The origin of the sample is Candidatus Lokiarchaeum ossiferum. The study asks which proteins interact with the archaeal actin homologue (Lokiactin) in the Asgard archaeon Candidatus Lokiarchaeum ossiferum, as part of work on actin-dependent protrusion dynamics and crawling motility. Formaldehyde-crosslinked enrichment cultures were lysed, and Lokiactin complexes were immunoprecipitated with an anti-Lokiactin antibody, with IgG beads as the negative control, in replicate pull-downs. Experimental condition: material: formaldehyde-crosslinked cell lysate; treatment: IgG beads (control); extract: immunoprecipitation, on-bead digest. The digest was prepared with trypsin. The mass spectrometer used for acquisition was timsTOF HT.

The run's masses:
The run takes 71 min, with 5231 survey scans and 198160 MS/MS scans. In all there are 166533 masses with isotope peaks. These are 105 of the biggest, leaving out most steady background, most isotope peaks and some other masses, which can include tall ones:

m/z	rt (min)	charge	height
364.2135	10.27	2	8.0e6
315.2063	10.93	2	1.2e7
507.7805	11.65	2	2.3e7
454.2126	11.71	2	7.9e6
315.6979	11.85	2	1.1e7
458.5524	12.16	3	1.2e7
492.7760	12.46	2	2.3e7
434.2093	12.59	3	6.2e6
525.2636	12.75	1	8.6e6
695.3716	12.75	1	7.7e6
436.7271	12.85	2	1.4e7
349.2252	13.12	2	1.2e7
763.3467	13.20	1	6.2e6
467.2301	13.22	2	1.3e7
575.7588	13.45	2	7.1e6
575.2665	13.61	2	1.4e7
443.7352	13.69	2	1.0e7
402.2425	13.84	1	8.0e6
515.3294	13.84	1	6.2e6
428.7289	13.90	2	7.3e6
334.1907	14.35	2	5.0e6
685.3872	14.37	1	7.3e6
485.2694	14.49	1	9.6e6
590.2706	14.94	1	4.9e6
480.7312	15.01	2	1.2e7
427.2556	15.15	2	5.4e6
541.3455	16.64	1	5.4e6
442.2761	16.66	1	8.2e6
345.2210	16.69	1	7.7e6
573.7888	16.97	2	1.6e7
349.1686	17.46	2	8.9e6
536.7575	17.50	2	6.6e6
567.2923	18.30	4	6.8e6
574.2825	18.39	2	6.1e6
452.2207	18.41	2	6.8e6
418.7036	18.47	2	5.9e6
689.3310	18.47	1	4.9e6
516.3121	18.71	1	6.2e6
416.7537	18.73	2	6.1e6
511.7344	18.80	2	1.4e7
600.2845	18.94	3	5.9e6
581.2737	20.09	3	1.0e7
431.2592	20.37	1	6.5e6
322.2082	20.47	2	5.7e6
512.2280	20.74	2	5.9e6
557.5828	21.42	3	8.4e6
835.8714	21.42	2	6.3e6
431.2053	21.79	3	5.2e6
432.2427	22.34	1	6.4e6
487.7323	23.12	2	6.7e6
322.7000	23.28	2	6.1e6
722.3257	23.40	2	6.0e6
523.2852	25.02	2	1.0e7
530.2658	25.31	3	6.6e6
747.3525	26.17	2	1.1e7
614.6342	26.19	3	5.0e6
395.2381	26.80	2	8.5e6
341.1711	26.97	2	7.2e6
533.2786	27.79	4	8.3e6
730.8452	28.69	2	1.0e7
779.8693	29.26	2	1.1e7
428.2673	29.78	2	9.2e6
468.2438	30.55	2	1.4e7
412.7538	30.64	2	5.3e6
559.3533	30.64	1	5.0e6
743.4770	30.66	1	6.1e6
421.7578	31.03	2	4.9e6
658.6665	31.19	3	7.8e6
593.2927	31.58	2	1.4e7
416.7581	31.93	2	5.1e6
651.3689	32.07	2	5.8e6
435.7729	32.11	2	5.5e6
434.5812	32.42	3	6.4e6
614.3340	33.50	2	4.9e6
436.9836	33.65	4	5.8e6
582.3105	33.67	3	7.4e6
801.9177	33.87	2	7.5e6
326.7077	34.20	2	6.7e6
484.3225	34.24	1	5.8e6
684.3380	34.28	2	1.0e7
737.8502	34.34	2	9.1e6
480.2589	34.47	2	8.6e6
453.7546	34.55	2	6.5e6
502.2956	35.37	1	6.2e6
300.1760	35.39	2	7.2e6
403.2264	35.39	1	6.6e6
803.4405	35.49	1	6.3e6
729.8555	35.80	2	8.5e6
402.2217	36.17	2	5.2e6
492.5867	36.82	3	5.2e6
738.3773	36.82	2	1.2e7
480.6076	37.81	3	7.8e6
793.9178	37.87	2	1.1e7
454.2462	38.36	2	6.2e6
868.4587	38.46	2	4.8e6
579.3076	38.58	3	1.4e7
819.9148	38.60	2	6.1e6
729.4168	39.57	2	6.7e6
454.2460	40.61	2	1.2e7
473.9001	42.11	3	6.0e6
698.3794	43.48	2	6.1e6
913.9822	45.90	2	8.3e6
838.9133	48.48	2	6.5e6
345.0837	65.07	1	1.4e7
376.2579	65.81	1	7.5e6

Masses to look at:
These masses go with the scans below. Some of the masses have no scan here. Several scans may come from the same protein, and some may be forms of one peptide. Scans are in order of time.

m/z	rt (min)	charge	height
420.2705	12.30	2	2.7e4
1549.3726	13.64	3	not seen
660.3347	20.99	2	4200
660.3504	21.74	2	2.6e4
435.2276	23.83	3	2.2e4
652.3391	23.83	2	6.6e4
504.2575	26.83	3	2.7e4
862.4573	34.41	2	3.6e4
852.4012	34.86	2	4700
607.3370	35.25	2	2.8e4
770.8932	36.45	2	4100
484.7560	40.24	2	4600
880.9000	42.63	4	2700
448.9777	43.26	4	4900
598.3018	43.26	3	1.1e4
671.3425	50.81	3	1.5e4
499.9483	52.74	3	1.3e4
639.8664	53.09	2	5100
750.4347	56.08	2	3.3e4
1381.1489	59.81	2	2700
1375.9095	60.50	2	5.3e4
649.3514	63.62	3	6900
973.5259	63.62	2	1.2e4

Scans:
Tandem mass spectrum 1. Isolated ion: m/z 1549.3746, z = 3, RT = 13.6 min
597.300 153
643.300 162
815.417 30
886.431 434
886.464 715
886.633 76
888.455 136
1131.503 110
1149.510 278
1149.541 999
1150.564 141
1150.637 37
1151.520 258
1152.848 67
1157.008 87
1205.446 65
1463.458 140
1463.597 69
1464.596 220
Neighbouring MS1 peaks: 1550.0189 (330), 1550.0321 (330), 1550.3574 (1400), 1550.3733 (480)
Marked peaks: nothing assigned
Proposed peptide: unassigned

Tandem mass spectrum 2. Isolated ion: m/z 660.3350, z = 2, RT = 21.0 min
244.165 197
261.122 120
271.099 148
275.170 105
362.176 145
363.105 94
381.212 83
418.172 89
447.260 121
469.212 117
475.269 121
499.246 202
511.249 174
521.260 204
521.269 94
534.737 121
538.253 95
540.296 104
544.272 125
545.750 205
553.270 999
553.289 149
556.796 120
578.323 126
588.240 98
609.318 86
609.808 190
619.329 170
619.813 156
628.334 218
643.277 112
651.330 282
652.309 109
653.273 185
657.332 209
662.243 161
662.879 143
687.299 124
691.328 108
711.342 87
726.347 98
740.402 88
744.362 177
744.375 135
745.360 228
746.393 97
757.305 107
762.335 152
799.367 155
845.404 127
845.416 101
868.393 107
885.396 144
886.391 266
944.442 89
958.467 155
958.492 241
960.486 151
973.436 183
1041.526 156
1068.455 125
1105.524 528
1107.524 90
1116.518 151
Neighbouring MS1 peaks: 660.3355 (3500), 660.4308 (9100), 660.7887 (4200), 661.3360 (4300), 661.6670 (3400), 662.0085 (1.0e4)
Marked peaks: y3 275.170 | b3 362.176 | y11-CH4SO++ 521.269 | y11-H2O++ 544.272 | y11++ 553.270 | y12++ 609.808 | precursor-CH4SO++ 628.334 | precursor-H2O++ 651.330 | y7 657.332 | y8-H2O 726.347 | y8 744.362 | y9 845.416 | y10 958.492 | y11-CH4SO 1041.526 | y11 1105.524 | b11 1116.518
Proposed peptide: TIM(ox)LTSTHSGAGK
Conf.: 99%
From: DRTGG domain-containing protein (NEF87_001704, A0ABY6HSH7)

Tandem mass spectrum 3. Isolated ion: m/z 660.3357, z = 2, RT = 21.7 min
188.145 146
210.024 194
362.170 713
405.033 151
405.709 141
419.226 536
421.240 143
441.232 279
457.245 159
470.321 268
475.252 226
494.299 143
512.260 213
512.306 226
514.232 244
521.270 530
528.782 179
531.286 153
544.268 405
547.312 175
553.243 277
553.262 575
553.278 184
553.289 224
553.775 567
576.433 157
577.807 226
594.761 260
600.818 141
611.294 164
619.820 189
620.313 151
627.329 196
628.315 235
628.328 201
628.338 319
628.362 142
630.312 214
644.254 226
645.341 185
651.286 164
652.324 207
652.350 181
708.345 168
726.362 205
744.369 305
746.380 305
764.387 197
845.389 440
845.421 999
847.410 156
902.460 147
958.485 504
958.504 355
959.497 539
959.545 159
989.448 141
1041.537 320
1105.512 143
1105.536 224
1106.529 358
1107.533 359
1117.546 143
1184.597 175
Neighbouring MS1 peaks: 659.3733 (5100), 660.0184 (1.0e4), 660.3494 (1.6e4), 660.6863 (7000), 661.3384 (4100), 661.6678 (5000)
Same precursor as scan 2. Recurring here: that scan's b3, y8, y9, y10, y11 and y11++.
Marked peaks: b3 362.170 | y5 419.226 | b4-H2O 457.245 | b4 475.252 | b5-CH4SO 512.306 | y11-CH4SO++ 521.270 | y11-H2O++ 544.268 | y11++ 553.262 | precursor-CH4SO++ 628.338 | y8-H2O 726.362 | y8 744.369 | b7-H2O 746.380 | b7 764.387 | y9 845.421 | y10 958.504 | y11-CH4SO 1041.537 | y11 1105.536
Proposed peptide: TIM(ox)LTSTHSGAGK
Conf.: 99%
From: DRTGG domain-containing protein (NEF87_001704, A0ABY6HSH7)

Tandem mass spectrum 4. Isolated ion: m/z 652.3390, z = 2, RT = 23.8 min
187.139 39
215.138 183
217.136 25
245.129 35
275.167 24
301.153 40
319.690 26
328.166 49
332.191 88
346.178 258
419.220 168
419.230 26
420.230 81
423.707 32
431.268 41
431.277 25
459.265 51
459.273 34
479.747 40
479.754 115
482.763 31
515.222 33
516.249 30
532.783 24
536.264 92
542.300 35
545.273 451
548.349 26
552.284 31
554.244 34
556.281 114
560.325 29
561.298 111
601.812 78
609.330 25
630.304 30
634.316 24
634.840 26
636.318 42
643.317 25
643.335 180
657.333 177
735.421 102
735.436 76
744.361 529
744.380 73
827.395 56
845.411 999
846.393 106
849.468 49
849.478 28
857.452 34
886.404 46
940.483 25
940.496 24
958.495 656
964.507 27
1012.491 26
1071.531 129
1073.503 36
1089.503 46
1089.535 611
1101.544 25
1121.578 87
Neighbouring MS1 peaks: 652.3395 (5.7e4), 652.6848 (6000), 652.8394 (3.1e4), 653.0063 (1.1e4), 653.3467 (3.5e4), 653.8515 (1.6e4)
Relative to scan 2, this peptide measures about 15.99 Da lighter. The peaks in common include scan 2's y3, y7, y8, y9 and y10. Moved by the same mass, divided by the ion's charge: that scan's b3 to 346.178, y11 to 1089.535, y11++ to 545.273, y12++ to 601.812.
Marked peaks: b2 215.138 | internal IM-CO 217.136 | internal IM 245.129 | y3 275.167 | b3-H2O 328.166 | y4 332.191 | b3 346.178 | y5 419.220 | a4 431.268 | b4 459.265 | y10++ 479.754 | y11-H2O++ 536.264 | b5-H2O 542.300 | y11++ 545.273 | y6 556.281 | y12++ 601.812 | precursor-H2O++ 643.335 | y7 657.333 | y8 744.361 | y9-H2O 827.395 | y9 845.411 | y10-H2O 940.483 | y10 958.495 | y11-H2O 1071.531 | y11 1089.535
Proposed peptide: TIMLTSTHSGAGK
Conf.: 99%
From: DRTGG domain-containing protein (NEF87_001704, A0ABY6HSH7)

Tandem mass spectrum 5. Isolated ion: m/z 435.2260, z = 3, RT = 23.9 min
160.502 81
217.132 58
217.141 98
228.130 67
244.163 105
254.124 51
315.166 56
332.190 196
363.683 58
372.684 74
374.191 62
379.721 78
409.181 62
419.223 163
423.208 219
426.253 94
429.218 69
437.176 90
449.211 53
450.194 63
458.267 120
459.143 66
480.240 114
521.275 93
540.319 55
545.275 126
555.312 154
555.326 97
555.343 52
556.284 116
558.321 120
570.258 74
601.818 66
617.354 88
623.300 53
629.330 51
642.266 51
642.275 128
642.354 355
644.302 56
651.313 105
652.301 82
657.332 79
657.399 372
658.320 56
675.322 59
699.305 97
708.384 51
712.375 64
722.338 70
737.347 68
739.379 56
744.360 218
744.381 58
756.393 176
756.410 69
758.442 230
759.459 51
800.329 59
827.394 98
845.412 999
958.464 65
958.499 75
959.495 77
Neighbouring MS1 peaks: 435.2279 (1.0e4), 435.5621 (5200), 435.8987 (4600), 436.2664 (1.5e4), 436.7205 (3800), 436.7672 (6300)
Same neutral mass as scan 4, in a different charge state and at about the same time. The peaks in common include scan 4's y5, y6, y7, y8, y9, y10, y11++ and y12++.
Marked peaks: y4-NH3 315.166 | y4 332.190 | y8-H2O++ 363.683 | y8++ 372.684 | y5 419.223 | y9++ 423.208 | precursor-H2O+++ 429.218 | y11++ 545.275 | y6 556.284 | y12++ 601.818 | b6-H2O 629.330 | y7 657.332 | y8 744.360 | y9-H2O 827.394 | y9 845.412 | y10 958.499 | y10 iso1 959.495
Proposed peptide: TIMLTSTHSGAGK
Conf.: 99%
From: DRTGG domain-containing protein (NEF87_001704, A0ABY6HSH7)

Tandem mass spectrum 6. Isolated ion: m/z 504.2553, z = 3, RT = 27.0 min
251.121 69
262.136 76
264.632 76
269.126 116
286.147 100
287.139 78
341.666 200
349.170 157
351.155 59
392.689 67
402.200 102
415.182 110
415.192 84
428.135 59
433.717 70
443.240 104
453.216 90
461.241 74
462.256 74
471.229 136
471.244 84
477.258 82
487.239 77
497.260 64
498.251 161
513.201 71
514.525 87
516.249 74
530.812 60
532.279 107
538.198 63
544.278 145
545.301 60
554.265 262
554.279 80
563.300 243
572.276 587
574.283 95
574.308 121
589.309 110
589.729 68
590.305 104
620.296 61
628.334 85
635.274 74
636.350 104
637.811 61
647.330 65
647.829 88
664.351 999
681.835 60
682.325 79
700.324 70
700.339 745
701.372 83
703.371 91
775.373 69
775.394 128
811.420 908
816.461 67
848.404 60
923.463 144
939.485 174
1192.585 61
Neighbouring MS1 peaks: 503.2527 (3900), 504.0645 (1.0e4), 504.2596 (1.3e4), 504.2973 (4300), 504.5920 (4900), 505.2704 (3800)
Marked peaks: y2 262.136 | b2-NH3 269.126 | b2 286.147 | b6-H2O++ 341.666 | y3 349.170 | internal NATQ 415.192 | b4-H2O 453.216 | y8-H2O++ 461.241 | y4 462.256 | b4 471.229 | precursor-H2O+++ 498.251 | b9-H2O++ 516.249 | a5 544.278 | y5-H2O 545.301 | b5-H2O 554.265 | y5 563.300 | b5 572.276 | y6-NH3 647.330 | y6 664.351 | b6-H2O 682.325 | b6 700.339 | y7 811.420 | y8 939.485
Proposed peptide: ERNATQFTTLSDK
Conf.: 99%
From: Transcription regulator TrmB N-terminal domain-containing protein (NEF87_000448, A0ABY6HLH3)

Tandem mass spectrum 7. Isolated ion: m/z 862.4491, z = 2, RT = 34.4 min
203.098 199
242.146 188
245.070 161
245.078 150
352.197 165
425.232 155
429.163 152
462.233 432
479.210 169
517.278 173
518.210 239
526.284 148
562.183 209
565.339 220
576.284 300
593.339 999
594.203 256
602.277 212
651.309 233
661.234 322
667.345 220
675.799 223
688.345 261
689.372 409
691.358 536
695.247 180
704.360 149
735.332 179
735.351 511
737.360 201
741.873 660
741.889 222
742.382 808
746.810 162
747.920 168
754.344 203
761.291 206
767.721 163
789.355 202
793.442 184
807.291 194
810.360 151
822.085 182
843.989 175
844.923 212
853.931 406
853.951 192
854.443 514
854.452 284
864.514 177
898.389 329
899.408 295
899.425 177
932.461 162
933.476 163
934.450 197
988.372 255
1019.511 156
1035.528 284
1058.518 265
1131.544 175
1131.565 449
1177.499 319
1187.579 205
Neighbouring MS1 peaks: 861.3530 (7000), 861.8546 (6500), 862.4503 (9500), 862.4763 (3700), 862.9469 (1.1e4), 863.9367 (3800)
Marked peaks: b2 242.146 | internal THI 352.197 | y4 576.284 | b5 593.339 | y5 689.372 | y11++ 691.358 | b6-NH3 704.360 | y12++ 741.873 | precursor-NH3++ 853.931 | y7 932.461 | b9 1035.528 | y9 1131.565
Proposed peptide: IQTHIQANEIQIC(cam)R
Conf.: 90%
From: DRTGG domain-containing protein (NEF87_001704, A0ABY6HSH7)

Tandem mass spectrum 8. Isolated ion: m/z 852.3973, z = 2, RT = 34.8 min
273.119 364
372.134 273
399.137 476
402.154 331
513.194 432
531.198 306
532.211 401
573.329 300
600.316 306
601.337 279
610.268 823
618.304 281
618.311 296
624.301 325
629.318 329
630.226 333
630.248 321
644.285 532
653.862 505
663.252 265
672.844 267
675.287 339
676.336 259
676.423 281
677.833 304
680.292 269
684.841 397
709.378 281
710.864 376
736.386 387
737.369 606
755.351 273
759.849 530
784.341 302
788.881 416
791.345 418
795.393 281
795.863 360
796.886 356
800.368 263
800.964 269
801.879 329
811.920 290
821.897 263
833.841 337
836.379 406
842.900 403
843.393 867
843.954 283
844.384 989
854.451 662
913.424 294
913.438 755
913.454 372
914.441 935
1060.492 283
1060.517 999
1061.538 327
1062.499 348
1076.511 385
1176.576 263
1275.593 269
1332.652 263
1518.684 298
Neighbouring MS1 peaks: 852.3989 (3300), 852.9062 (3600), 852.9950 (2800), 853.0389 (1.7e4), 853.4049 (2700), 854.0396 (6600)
Marked peaks: a3 273.119 | b4 402.154 | b5-H2O 513.194 | b5 531.198 | y5 618.311 | b6 644.285 | y6-H2O 737.369 | y6 755.351 | y13++ 759.849 | b7 791.345 | precursor-H2O++ 843.393 | y8 913.438 | y9 1060.517 | y13 1518.684
Proposed peptide: NADTELFGTHENDLK
Conf.: 90%
From: Transcription regulator TrmB N-terminal domain-containing protein (NEF87_000448, A0ABY6HLH3)

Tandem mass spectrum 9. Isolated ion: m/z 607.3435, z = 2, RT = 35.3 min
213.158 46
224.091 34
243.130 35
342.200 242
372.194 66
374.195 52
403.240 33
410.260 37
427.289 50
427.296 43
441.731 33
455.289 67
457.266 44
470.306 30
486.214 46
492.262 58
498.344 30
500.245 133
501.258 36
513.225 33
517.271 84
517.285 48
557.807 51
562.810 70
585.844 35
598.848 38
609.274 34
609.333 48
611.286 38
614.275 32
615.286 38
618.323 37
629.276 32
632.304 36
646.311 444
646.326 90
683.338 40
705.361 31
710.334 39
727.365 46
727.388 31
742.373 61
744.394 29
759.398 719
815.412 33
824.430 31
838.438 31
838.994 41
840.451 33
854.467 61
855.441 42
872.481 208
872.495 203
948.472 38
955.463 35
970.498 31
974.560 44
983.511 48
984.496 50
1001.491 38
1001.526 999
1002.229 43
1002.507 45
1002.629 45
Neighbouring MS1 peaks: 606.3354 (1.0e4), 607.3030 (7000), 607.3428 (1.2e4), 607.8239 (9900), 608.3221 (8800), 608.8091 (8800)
Marked peaks: b2 213.158 | b3 342.200 | a4 427.289 | b4 455.289 | y8-H2O++ 492.262 | y4-NH3 500.245 | y8++ 501.258 | y4 517.271 | y9++ 557.807 | y5 646.311 | y6-NH3 742.373 | y6 759.398 | y7-H2O 854.467 | y7-NH3 855.441 | y7 872.481 | y8-H2O 983.511 | y8-NH3 984.496 | y8 1001.526
Proposed peptide: VIEILENQQK
Conf.: 99%
From: Transcription regulator TrmB N-terminal domain-containing protein (NEF87_000448, A0ABY6HLH3)

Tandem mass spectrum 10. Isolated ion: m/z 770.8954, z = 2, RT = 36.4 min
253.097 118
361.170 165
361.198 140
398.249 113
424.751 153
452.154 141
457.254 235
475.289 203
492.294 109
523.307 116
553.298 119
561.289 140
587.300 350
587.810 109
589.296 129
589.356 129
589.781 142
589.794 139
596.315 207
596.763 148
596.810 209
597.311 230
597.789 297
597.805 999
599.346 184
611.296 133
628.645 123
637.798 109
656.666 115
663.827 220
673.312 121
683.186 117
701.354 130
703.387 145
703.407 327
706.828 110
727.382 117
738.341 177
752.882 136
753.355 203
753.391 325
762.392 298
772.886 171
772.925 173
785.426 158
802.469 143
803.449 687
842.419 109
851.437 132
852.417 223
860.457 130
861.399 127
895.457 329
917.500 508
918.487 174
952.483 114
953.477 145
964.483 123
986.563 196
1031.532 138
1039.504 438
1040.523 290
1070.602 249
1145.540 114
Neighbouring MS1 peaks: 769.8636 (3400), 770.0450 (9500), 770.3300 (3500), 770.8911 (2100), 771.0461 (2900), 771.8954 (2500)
Marked peaks: y12++ 663.827 | y6 738.341 | precursor-NH3++ 762.392 | b8-H2O 785.426 | b8 803.449 | y7 851.437 | y8 952.483 | y9 1039.504
Proposed peptide: LTSSLSTLQENYGK
Conf.: 90%
From: Transcription regulator TrmB N-terminal domain-containing protein (NEF87_000448, A0ABY6HLH3)

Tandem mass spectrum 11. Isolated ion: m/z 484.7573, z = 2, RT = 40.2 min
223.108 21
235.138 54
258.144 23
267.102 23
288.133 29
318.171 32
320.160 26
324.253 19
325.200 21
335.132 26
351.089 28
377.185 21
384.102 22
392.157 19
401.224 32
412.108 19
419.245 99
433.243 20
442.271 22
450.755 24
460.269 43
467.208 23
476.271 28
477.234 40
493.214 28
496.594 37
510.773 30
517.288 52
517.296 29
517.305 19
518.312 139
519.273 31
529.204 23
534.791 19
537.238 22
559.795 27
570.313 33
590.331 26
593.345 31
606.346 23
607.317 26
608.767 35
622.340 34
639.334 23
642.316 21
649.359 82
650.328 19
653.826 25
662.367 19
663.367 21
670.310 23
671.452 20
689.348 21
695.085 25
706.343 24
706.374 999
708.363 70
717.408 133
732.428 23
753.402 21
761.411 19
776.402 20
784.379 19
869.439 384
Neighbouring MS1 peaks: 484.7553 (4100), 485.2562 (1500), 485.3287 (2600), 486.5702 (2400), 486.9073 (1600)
Marked peaks: b3 320.160 | internal GMVI 401.224 | y3 419.245 | y4 518.312 | y5 649.359 | y6-NH3 689.348 | y6 706.374 | y7 869.439
Proposed peptide: VYGMVIMR
Conf.: 99%
From: Transcription regulator TrmB N-terminal domain-containing protein (NEF87_000448, A0ABY6HLH3)

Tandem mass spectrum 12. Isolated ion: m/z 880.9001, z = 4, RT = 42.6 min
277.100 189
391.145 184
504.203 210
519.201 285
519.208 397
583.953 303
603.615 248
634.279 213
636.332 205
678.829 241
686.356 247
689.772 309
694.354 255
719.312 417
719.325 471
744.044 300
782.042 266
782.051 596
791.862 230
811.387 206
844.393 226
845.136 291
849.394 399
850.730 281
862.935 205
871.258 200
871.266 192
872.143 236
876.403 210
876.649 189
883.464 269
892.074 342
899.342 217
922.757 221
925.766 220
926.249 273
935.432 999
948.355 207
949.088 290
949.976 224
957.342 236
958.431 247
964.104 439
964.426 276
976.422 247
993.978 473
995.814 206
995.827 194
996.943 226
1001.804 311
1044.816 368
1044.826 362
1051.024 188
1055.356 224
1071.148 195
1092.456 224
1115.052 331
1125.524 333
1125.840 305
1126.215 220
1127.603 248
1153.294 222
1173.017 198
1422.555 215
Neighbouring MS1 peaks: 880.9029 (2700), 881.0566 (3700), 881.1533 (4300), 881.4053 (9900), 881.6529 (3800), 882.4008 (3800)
Marked peaks: y2 277.100 | y3 391.145 | y4 519.201 | y6 719.325 | b14++ 862.935 | precursor-H2O++++ 876.403 | precursor-NH3++++ 876.649 | b23+++ 892.074 | b16++ 949.976 | y8 976.422 | y12 1422.555
Proposed peptide: RIHEIDFVDNDKLESSSIEDSDEQSIQNEE
Conf.: 90%
From: ABC transporter ATP-binding protein (NEF87_000986, A0ABY6HQ73)

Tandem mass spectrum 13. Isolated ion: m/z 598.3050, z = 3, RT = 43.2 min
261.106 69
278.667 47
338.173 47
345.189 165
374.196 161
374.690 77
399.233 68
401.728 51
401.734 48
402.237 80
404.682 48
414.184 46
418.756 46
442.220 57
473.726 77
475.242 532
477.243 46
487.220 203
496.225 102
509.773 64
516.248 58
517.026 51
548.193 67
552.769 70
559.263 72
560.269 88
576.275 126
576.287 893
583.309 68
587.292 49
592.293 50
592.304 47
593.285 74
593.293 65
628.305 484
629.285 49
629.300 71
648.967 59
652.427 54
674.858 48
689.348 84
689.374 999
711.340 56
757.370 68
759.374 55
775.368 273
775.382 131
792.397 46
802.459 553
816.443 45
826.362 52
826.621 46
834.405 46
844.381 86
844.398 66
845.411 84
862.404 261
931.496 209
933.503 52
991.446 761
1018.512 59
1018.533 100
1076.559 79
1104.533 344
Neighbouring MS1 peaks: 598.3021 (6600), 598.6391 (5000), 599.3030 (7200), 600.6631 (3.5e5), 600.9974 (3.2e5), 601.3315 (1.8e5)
Marked peaks: y5++ 345.189 | b3 399.233 | y6++ 401.734 | y3 475.242 | b8-H2O++ 487.220 | b8++ 496.225 | y8++ 509.773 | b9++ 552.769 | y4-NH3 559.263 | y4 576.287 | y9++ 583.309 | precursor-H2O+++ 592.304 | b5 628.305 | y5 689.374 | b6-H2O 757.370 | b6 775.368 | y6 802.459 | a7 834.405 | b7-H2O 844.398 | b7 862.404 | y7 931.496 | b8 991.446 | y8 1018.533 | b9 1104.533
Proposed peptide: LRENDFSEIITHYR
Conf.: 99%
From: ABC transporter ATP-binding protein (NEF87_000986, A0ABY6HQ73)

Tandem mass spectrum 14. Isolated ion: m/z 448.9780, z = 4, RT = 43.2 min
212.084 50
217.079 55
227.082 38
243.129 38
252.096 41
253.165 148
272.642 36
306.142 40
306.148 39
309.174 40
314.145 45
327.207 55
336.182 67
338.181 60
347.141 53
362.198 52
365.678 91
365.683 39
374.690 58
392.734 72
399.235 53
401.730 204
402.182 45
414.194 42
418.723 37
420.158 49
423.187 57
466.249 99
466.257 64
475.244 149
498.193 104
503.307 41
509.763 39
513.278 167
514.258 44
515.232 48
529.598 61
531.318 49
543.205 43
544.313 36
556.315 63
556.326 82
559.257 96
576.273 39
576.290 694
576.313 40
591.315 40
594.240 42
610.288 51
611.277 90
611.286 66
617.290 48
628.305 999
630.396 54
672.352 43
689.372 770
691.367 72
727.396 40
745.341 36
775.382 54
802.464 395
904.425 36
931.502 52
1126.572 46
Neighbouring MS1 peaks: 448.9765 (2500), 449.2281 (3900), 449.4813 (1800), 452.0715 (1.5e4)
Same neutral mass as scan 13, at another charge and at about the same time. The peaks in common include scan 13's b6, y3, y4, y5, y6, y6++, y7 and y8++.
Marked peaks: b2-NH3 253.165 | b5-NH3++ 306.142 | y5-H2O++ 336.182 | y2 338.181 | y6-H2O++ 392.734 | b3 399.235 | y6++ 401.730 | b7-NH3++ 423.187 | y7++ 466.257 | y3 475.244 | y8++ 509.763 | b4 513.278 | y4-NH3 559.257 | y4 576.290 | b5-H2O 610.288 | b5-NH3 611.277 | b5 628.305 | y5-NH3 672.352 | y5 689.372 | b6 775.382 | y6 802.464 | y7 931.502
Proposed peptide: LRENDFSEIITHYR
Conf.: 99%
From: ABC transporter ATP-binding protein (NEF87_000986, A0ABY6HQ73)

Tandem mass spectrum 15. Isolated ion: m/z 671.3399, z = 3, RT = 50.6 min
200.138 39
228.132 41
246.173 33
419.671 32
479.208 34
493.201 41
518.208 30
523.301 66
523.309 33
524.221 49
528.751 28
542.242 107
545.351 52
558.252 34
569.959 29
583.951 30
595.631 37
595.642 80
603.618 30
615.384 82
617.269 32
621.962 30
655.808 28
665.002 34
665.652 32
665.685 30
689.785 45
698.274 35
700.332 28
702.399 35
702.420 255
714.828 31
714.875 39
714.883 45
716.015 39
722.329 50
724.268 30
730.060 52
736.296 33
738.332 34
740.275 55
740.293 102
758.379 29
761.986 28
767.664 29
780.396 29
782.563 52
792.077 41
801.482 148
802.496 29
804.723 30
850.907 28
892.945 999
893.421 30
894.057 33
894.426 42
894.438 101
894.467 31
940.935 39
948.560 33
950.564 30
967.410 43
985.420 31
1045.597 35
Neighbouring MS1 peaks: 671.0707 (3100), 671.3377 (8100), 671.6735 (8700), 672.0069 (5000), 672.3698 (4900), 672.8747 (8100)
Marked peaks: a2 200.138 | b2 228.132 | y10++ 523.309 | b9-NH3++ 524.221 | y16+++ 595.631 | y6 615.384 | b11++ 655.808 | y7 702.420 | b6 722.329 | y8 801.482 | y16++ 892.945 | y9 948.560 | b8 967.410 | y10 1045.597
Proposed peptide: NIPEMHMNPFVSAQGIVK
Conf.: 90%
From: ABC transporter ATP-binding protein (NEF87_000986, A0ABY6HQ73)

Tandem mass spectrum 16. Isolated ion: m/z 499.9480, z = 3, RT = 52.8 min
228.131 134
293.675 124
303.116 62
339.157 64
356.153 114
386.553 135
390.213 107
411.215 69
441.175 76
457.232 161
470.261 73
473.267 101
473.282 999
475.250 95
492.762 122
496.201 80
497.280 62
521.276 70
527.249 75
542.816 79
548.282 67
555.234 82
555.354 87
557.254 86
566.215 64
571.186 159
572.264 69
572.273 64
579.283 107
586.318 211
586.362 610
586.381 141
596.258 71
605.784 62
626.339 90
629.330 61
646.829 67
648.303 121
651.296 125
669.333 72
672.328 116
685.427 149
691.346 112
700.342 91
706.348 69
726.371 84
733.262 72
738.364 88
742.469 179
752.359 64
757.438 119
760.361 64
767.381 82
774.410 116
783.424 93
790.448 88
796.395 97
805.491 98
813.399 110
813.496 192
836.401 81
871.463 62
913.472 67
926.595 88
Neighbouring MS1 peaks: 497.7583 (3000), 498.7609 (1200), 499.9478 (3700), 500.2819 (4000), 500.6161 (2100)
Marked peaks: internal AGV 228.131 | internal NLEI 470.261 | y4 473.282 | b5-NH3 555.234 | b5 572.264 | y5 586.362 | y6 685.427 | b7-H2O 738.364 | y7 742.469 | b8-NH3 796.395 | b8 813.399 | y8 813.496 | y9 926.595
Proposed peptide: SQNLEIAGVILNAR
Conf.: 90%
From: DRTGG domain-containing protein (NEF87_001704, A0ABY6HSH7)

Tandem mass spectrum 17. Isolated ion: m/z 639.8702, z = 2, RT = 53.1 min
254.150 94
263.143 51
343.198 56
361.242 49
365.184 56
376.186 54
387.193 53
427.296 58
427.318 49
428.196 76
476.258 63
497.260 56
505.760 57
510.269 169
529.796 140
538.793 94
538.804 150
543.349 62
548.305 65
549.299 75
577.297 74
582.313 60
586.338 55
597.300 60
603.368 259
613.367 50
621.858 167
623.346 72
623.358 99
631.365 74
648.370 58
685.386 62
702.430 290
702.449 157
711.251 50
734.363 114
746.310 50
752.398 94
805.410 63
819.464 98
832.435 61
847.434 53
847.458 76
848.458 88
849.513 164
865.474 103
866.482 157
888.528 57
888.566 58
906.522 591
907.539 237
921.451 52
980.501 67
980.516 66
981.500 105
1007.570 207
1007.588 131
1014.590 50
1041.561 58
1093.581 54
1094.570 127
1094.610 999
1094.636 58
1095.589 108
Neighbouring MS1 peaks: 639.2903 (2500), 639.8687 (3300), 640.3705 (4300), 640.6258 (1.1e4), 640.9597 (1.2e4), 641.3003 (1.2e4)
Marked peaks: b3-H2O 254.150 | y3 361.242 | internal FVE 376.186 | y10-H2O++ 538.804 | a6 549.299 | b6 577.297 | y5-NH3 586.338 | y5 603.368 | precursor-NH3++ 631.365 | y6 702.449 | b8 805.410 | y7 849.513 | y8-H2O 888.528 | y8 906.522 | y9 1007.570 | y10 1094.610
Proposed peptide: AISTGFVEILTK
Conf.: 99%
From: Transcription regulator TrmB N-terminal domain-containing protein (NEF87_000448, A0ABY6HLH3)
Probable co-eluting peptide: LALDLEIATYR (2+), giving y4 510.269 | y5 623.346 | y6 752.398 | y7 865.474 | y8 980.501 | y9 1093.581

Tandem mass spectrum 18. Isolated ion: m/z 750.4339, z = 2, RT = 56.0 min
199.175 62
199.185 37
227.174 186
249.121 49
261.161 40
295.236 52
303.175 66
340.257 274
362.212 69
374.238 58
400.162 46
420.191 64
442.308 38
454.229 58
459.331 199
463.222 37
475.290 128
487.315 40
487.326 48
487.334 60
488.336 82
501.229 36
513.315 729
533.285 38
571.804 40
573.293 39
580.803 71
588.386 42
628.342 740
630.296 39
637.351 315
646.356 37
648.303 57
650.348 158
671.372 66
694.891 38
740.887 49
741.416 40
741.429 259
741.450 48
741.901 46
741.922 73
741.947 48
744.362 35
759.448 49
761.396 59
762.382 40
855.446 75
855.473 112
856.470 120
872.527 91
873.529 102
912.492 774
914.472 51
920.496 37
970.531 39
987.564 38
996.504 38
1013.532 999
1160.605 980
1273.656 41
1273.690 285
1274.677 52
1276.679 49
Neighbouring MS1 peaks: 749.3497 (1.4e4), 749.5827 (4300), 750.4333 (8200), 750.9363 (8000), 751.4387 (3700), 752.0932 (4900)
Marked peaks: b2 227.174 | internal IF 261.161 | y2 303.175 | b3 340.257 | y6-H2O++ 362.212 | internal FTGN 420.191 | internal DPIQ 454.229 | a4 459.331 | internal IIFT 475.290 | b4 487.326 | y4 513.315 | y10-H2O++ 571.804 | y10++ 580.803 | b5 588.386 | y5 628.342 | y11++ 637.351 | y6 741.429 | precursor-NH3++ 741.922 | b7 759.448 | y7 855.473 | y7 iso1 856.470 | b8 872.527 | y8 912.492 | b9-NH3 970.531 | b9 987.564 | y9-NH3 996.504 | y9 1013.532 | y10 1160.605 | y11 1273.690
Proposed peptide: LIIFTGNLDPIQR
Conf.: 99%
From: DRTGG domain-containing protein (NEF87_001704, A0ABY6HSH7)

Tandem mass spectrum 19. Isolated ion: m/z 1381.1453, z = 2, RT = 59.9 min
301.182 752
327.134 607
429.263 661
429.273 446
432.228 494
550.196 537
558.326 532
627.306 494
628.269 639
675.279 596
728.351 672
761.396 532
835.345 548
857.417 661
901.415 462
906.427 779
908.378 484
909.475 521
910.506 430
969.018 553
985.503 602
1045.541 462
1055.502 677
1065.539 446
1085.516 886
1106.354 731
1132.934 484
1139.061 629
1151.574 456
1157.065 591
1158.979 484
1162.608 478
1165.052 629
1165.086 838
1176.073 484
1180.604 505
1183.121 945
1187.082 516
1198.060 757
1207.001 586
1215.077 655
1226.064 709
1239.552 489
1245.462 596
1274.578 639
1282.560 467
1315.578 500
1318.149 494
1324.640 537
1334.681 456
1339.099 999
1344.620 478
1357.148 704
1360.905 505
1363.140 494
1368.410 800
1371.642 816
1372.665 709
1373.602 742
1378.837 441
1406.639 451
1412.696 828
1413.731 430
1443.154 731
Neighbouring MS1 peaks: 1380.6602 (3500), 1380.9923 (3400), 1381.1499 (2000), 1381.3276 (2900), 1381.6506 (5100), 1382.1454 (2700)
Marked peaks: nothing assigned
Proposed peptide: unknown

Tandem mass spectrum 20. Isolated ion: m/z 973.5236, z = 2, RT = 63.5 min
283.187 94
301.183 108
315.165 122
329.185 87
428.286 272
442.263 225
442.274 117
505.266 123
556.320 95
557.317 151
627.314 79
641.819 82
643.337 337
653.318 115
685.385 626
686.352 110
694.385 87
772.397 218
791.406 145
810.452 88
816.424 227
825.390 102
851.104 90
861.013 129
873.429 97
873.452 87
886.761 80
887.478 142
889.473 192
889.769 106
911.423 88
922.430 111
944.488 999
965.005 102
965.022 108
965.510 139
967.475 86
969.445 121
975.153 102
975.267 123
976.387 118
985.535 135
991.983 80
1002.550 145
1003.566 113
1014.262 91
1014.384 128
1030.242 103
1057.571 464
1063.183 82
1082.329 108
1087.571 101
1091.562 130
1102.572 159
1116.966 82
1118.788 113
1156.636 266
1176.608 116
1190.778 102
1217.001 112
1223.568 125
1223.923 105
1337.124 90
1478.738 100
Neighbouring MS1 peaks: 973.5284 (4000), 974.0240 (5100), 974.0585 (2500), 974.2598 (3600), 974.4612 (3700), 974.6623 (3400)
Marked peaks: a3 301.183 | internal INS 315.165 | b3 329.185 | y4 428.286 | b4 442.263 | b6 643.337 | y7 685.385 | b7-H2O 772.397 | y8 816.424 | y9 887.478 | b8 889.473 | y10 944.488 | precursor-NH3++ 965.005 | precursor-NH3++ iso1 965.510 | b9-NH3 985.535 | b9 1002.550 | y11 1057.571 | y12 1156.636
Proposed peptide: NTLINSFVIGAMGAEPALK
Conf.: 99%
From: DRTGG domain-containing protein (NEF87_001704, A0ABY6HSH7)

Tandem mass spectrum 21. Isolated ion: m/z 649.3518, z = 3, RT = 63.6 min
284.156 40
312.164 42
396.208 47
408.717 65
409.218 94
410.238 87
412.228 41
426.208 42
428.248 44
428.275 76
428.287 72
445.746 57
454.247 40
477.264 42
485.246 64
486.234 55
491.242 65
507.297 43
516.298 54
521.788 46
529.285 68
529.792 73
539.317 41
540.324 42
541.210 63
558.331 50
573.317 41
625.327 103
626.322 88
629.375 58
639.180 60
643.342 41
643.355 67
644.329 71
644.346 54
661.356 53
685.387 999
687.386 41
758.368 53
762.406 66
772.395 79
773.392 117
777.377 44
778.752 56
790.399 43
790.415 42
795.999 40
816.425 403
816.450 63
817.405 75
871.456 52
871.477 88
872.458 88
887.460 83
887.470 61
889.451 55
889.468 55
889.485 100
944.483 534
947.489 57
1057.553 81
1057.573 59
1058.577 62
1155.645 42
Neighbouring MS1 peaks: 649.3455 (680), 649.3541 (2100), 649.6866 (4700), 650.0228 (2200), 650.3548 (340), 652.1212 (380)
Same neutral mass as scan 20, at another charge and at about the same time. Recurring here: scan 20's b6, b8, y4, y7, y8, y9, y10 and y11.
Marked peaks: y8++ 408.717 | internal LINS 428.248 | y4 428.287 | y11++ 529.285 | y5-H2O 539.317 | b6-H2O 625.327 | b6-NH3 626.322 | b6 643.342 | y13-H2O++ 643.355 | y7 685.387 | b7-H2O 772.395 | b7-NH3 773.392 | b7 790.415 | y8 816.425 | b8-H2O 871.477 | b8-NH3 872.458 | y9 887.470 | b8 889.485 | y10 944.483 | y11 1057.573 | y11 iso1 1058.577
Proposed peptide: NTLINSFVIGAMGAEPALK
Conf.: 90%
From: DRTGG domain-containing protein (NEF87_001704, A0ABY6HSH7)

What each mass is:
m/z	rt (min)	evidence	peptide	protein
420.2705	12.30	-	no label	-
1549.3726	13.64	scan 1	no label	-
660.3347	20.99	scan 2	TIM(ox)LTSTHSGAGK	DRTGG domain-containing protein (A0ABY6HSH7)
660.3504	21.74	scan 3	TIM(ox)LTSTHSGAGK	DRTGG domain-containing protein (A0ABY6HSH7)
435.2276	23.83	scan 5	TIMLTSTHSGAGK	DRTGG domain-containing protein (A0ABY6HSH7)
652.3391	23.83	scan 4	TIMLTSTHSGAGK	DRTGG domain-containing protein (A0ABY6HSH7)
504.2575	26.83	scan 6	ERNATQFTTLSDK	Transcription regulator TrmB N-terminal domain-containing protein (A0ABY6HLH3)
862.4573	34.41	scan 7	IQTHIQANEIQIC(cam)R	DRTGG domain-containing protein (A0ABY6HSH7)
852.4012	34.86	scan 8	NADTELFGTHENDLK	Transcription regulator TrmB N-terminal domain-containing protein (A0ABY6HLH3)
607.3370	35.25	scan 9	VIEILENQQK	Transcription regulator TrmB N-terminal domain-containing protein (A0ABY6HLH3)
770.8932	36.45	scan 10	LTSSLSTLQENYGK	Transcription regulator TrmB N-terminal domain-containing protein (A0ABY6HLH3)
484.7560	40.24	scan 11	VYGMVIMR	Transcription regulator TrmB N-terminal domain-containing protein (A0ABY6HLH3)
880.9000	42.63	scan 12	RIHEIDFVDNDKLESSSIEDSDEQSIQNEE	ABC transporter ATP-binding protein (A0ABY6HQ73)
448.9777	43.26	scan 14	LRENDFSEIITHYR	ABC transporter ATP-binding protein (A0ABY6HQ73)
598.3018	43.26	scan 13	LRENDFSEIITHYR	ABC transporter ATP-binding protein (A0ABY6HQ73)
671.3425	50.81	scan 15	NIPEMHMNPFVSAQGIVK	ABC transporter ATP-binding protein (A0ABY6HQ73)
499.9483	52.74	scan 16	SQNLEIAGVILNAR	DRTGG domain-containing protein (A0ABY6HSH7)
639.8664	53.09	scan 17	AISTGFVEILTK	Transcription regulator TrmB N-terminal domain-containing protein (A0ABY6HLH3)
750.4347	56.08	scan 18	LIIFTGNLDPIQR	DRTGG domain-containing protein (A0ABY6HSH7)
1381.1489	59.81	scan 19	no label	-
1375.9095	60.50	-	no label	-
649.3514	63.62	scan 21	NTLINSFVIGAMGAEPALK	DRTGG domain-containing protein (A0ABY6HSH7)
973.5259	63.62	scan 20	NTLINSFVIGAMGAEPALK	DRTGG domain-containing protein (A0ABY6HSH7)

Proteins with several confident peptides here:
- Scans 2, 3, 4, 5, 7, 16, 18, 20 and 21: 5 peptides of DRTGG domain-containing protein (NEF87_001704, A0ABY6HSH7). These scans cover residues 4-16, 165-178, 237-255, 285-297 and 326-339 of its 352 residues.
- Scans 6, 8, 9, 10, 11 and 17: 6 peptides of Transcription regulator TrmB N-terminal domain-containing protein (NEF87_000448, A0ABY6HLH3). These scans cover residues 64-71, 303-317, 441-454, 621-630, 685-697 and 700-711 of its 1018 residues.
- Scans 12, 13, 14 and 15: 3 peptides of ABC transporter ATP-binding protein (NEF87_000986, A0ABY6HQ73). These scans cover residues 4-35 and 249-278 of its 278 residues.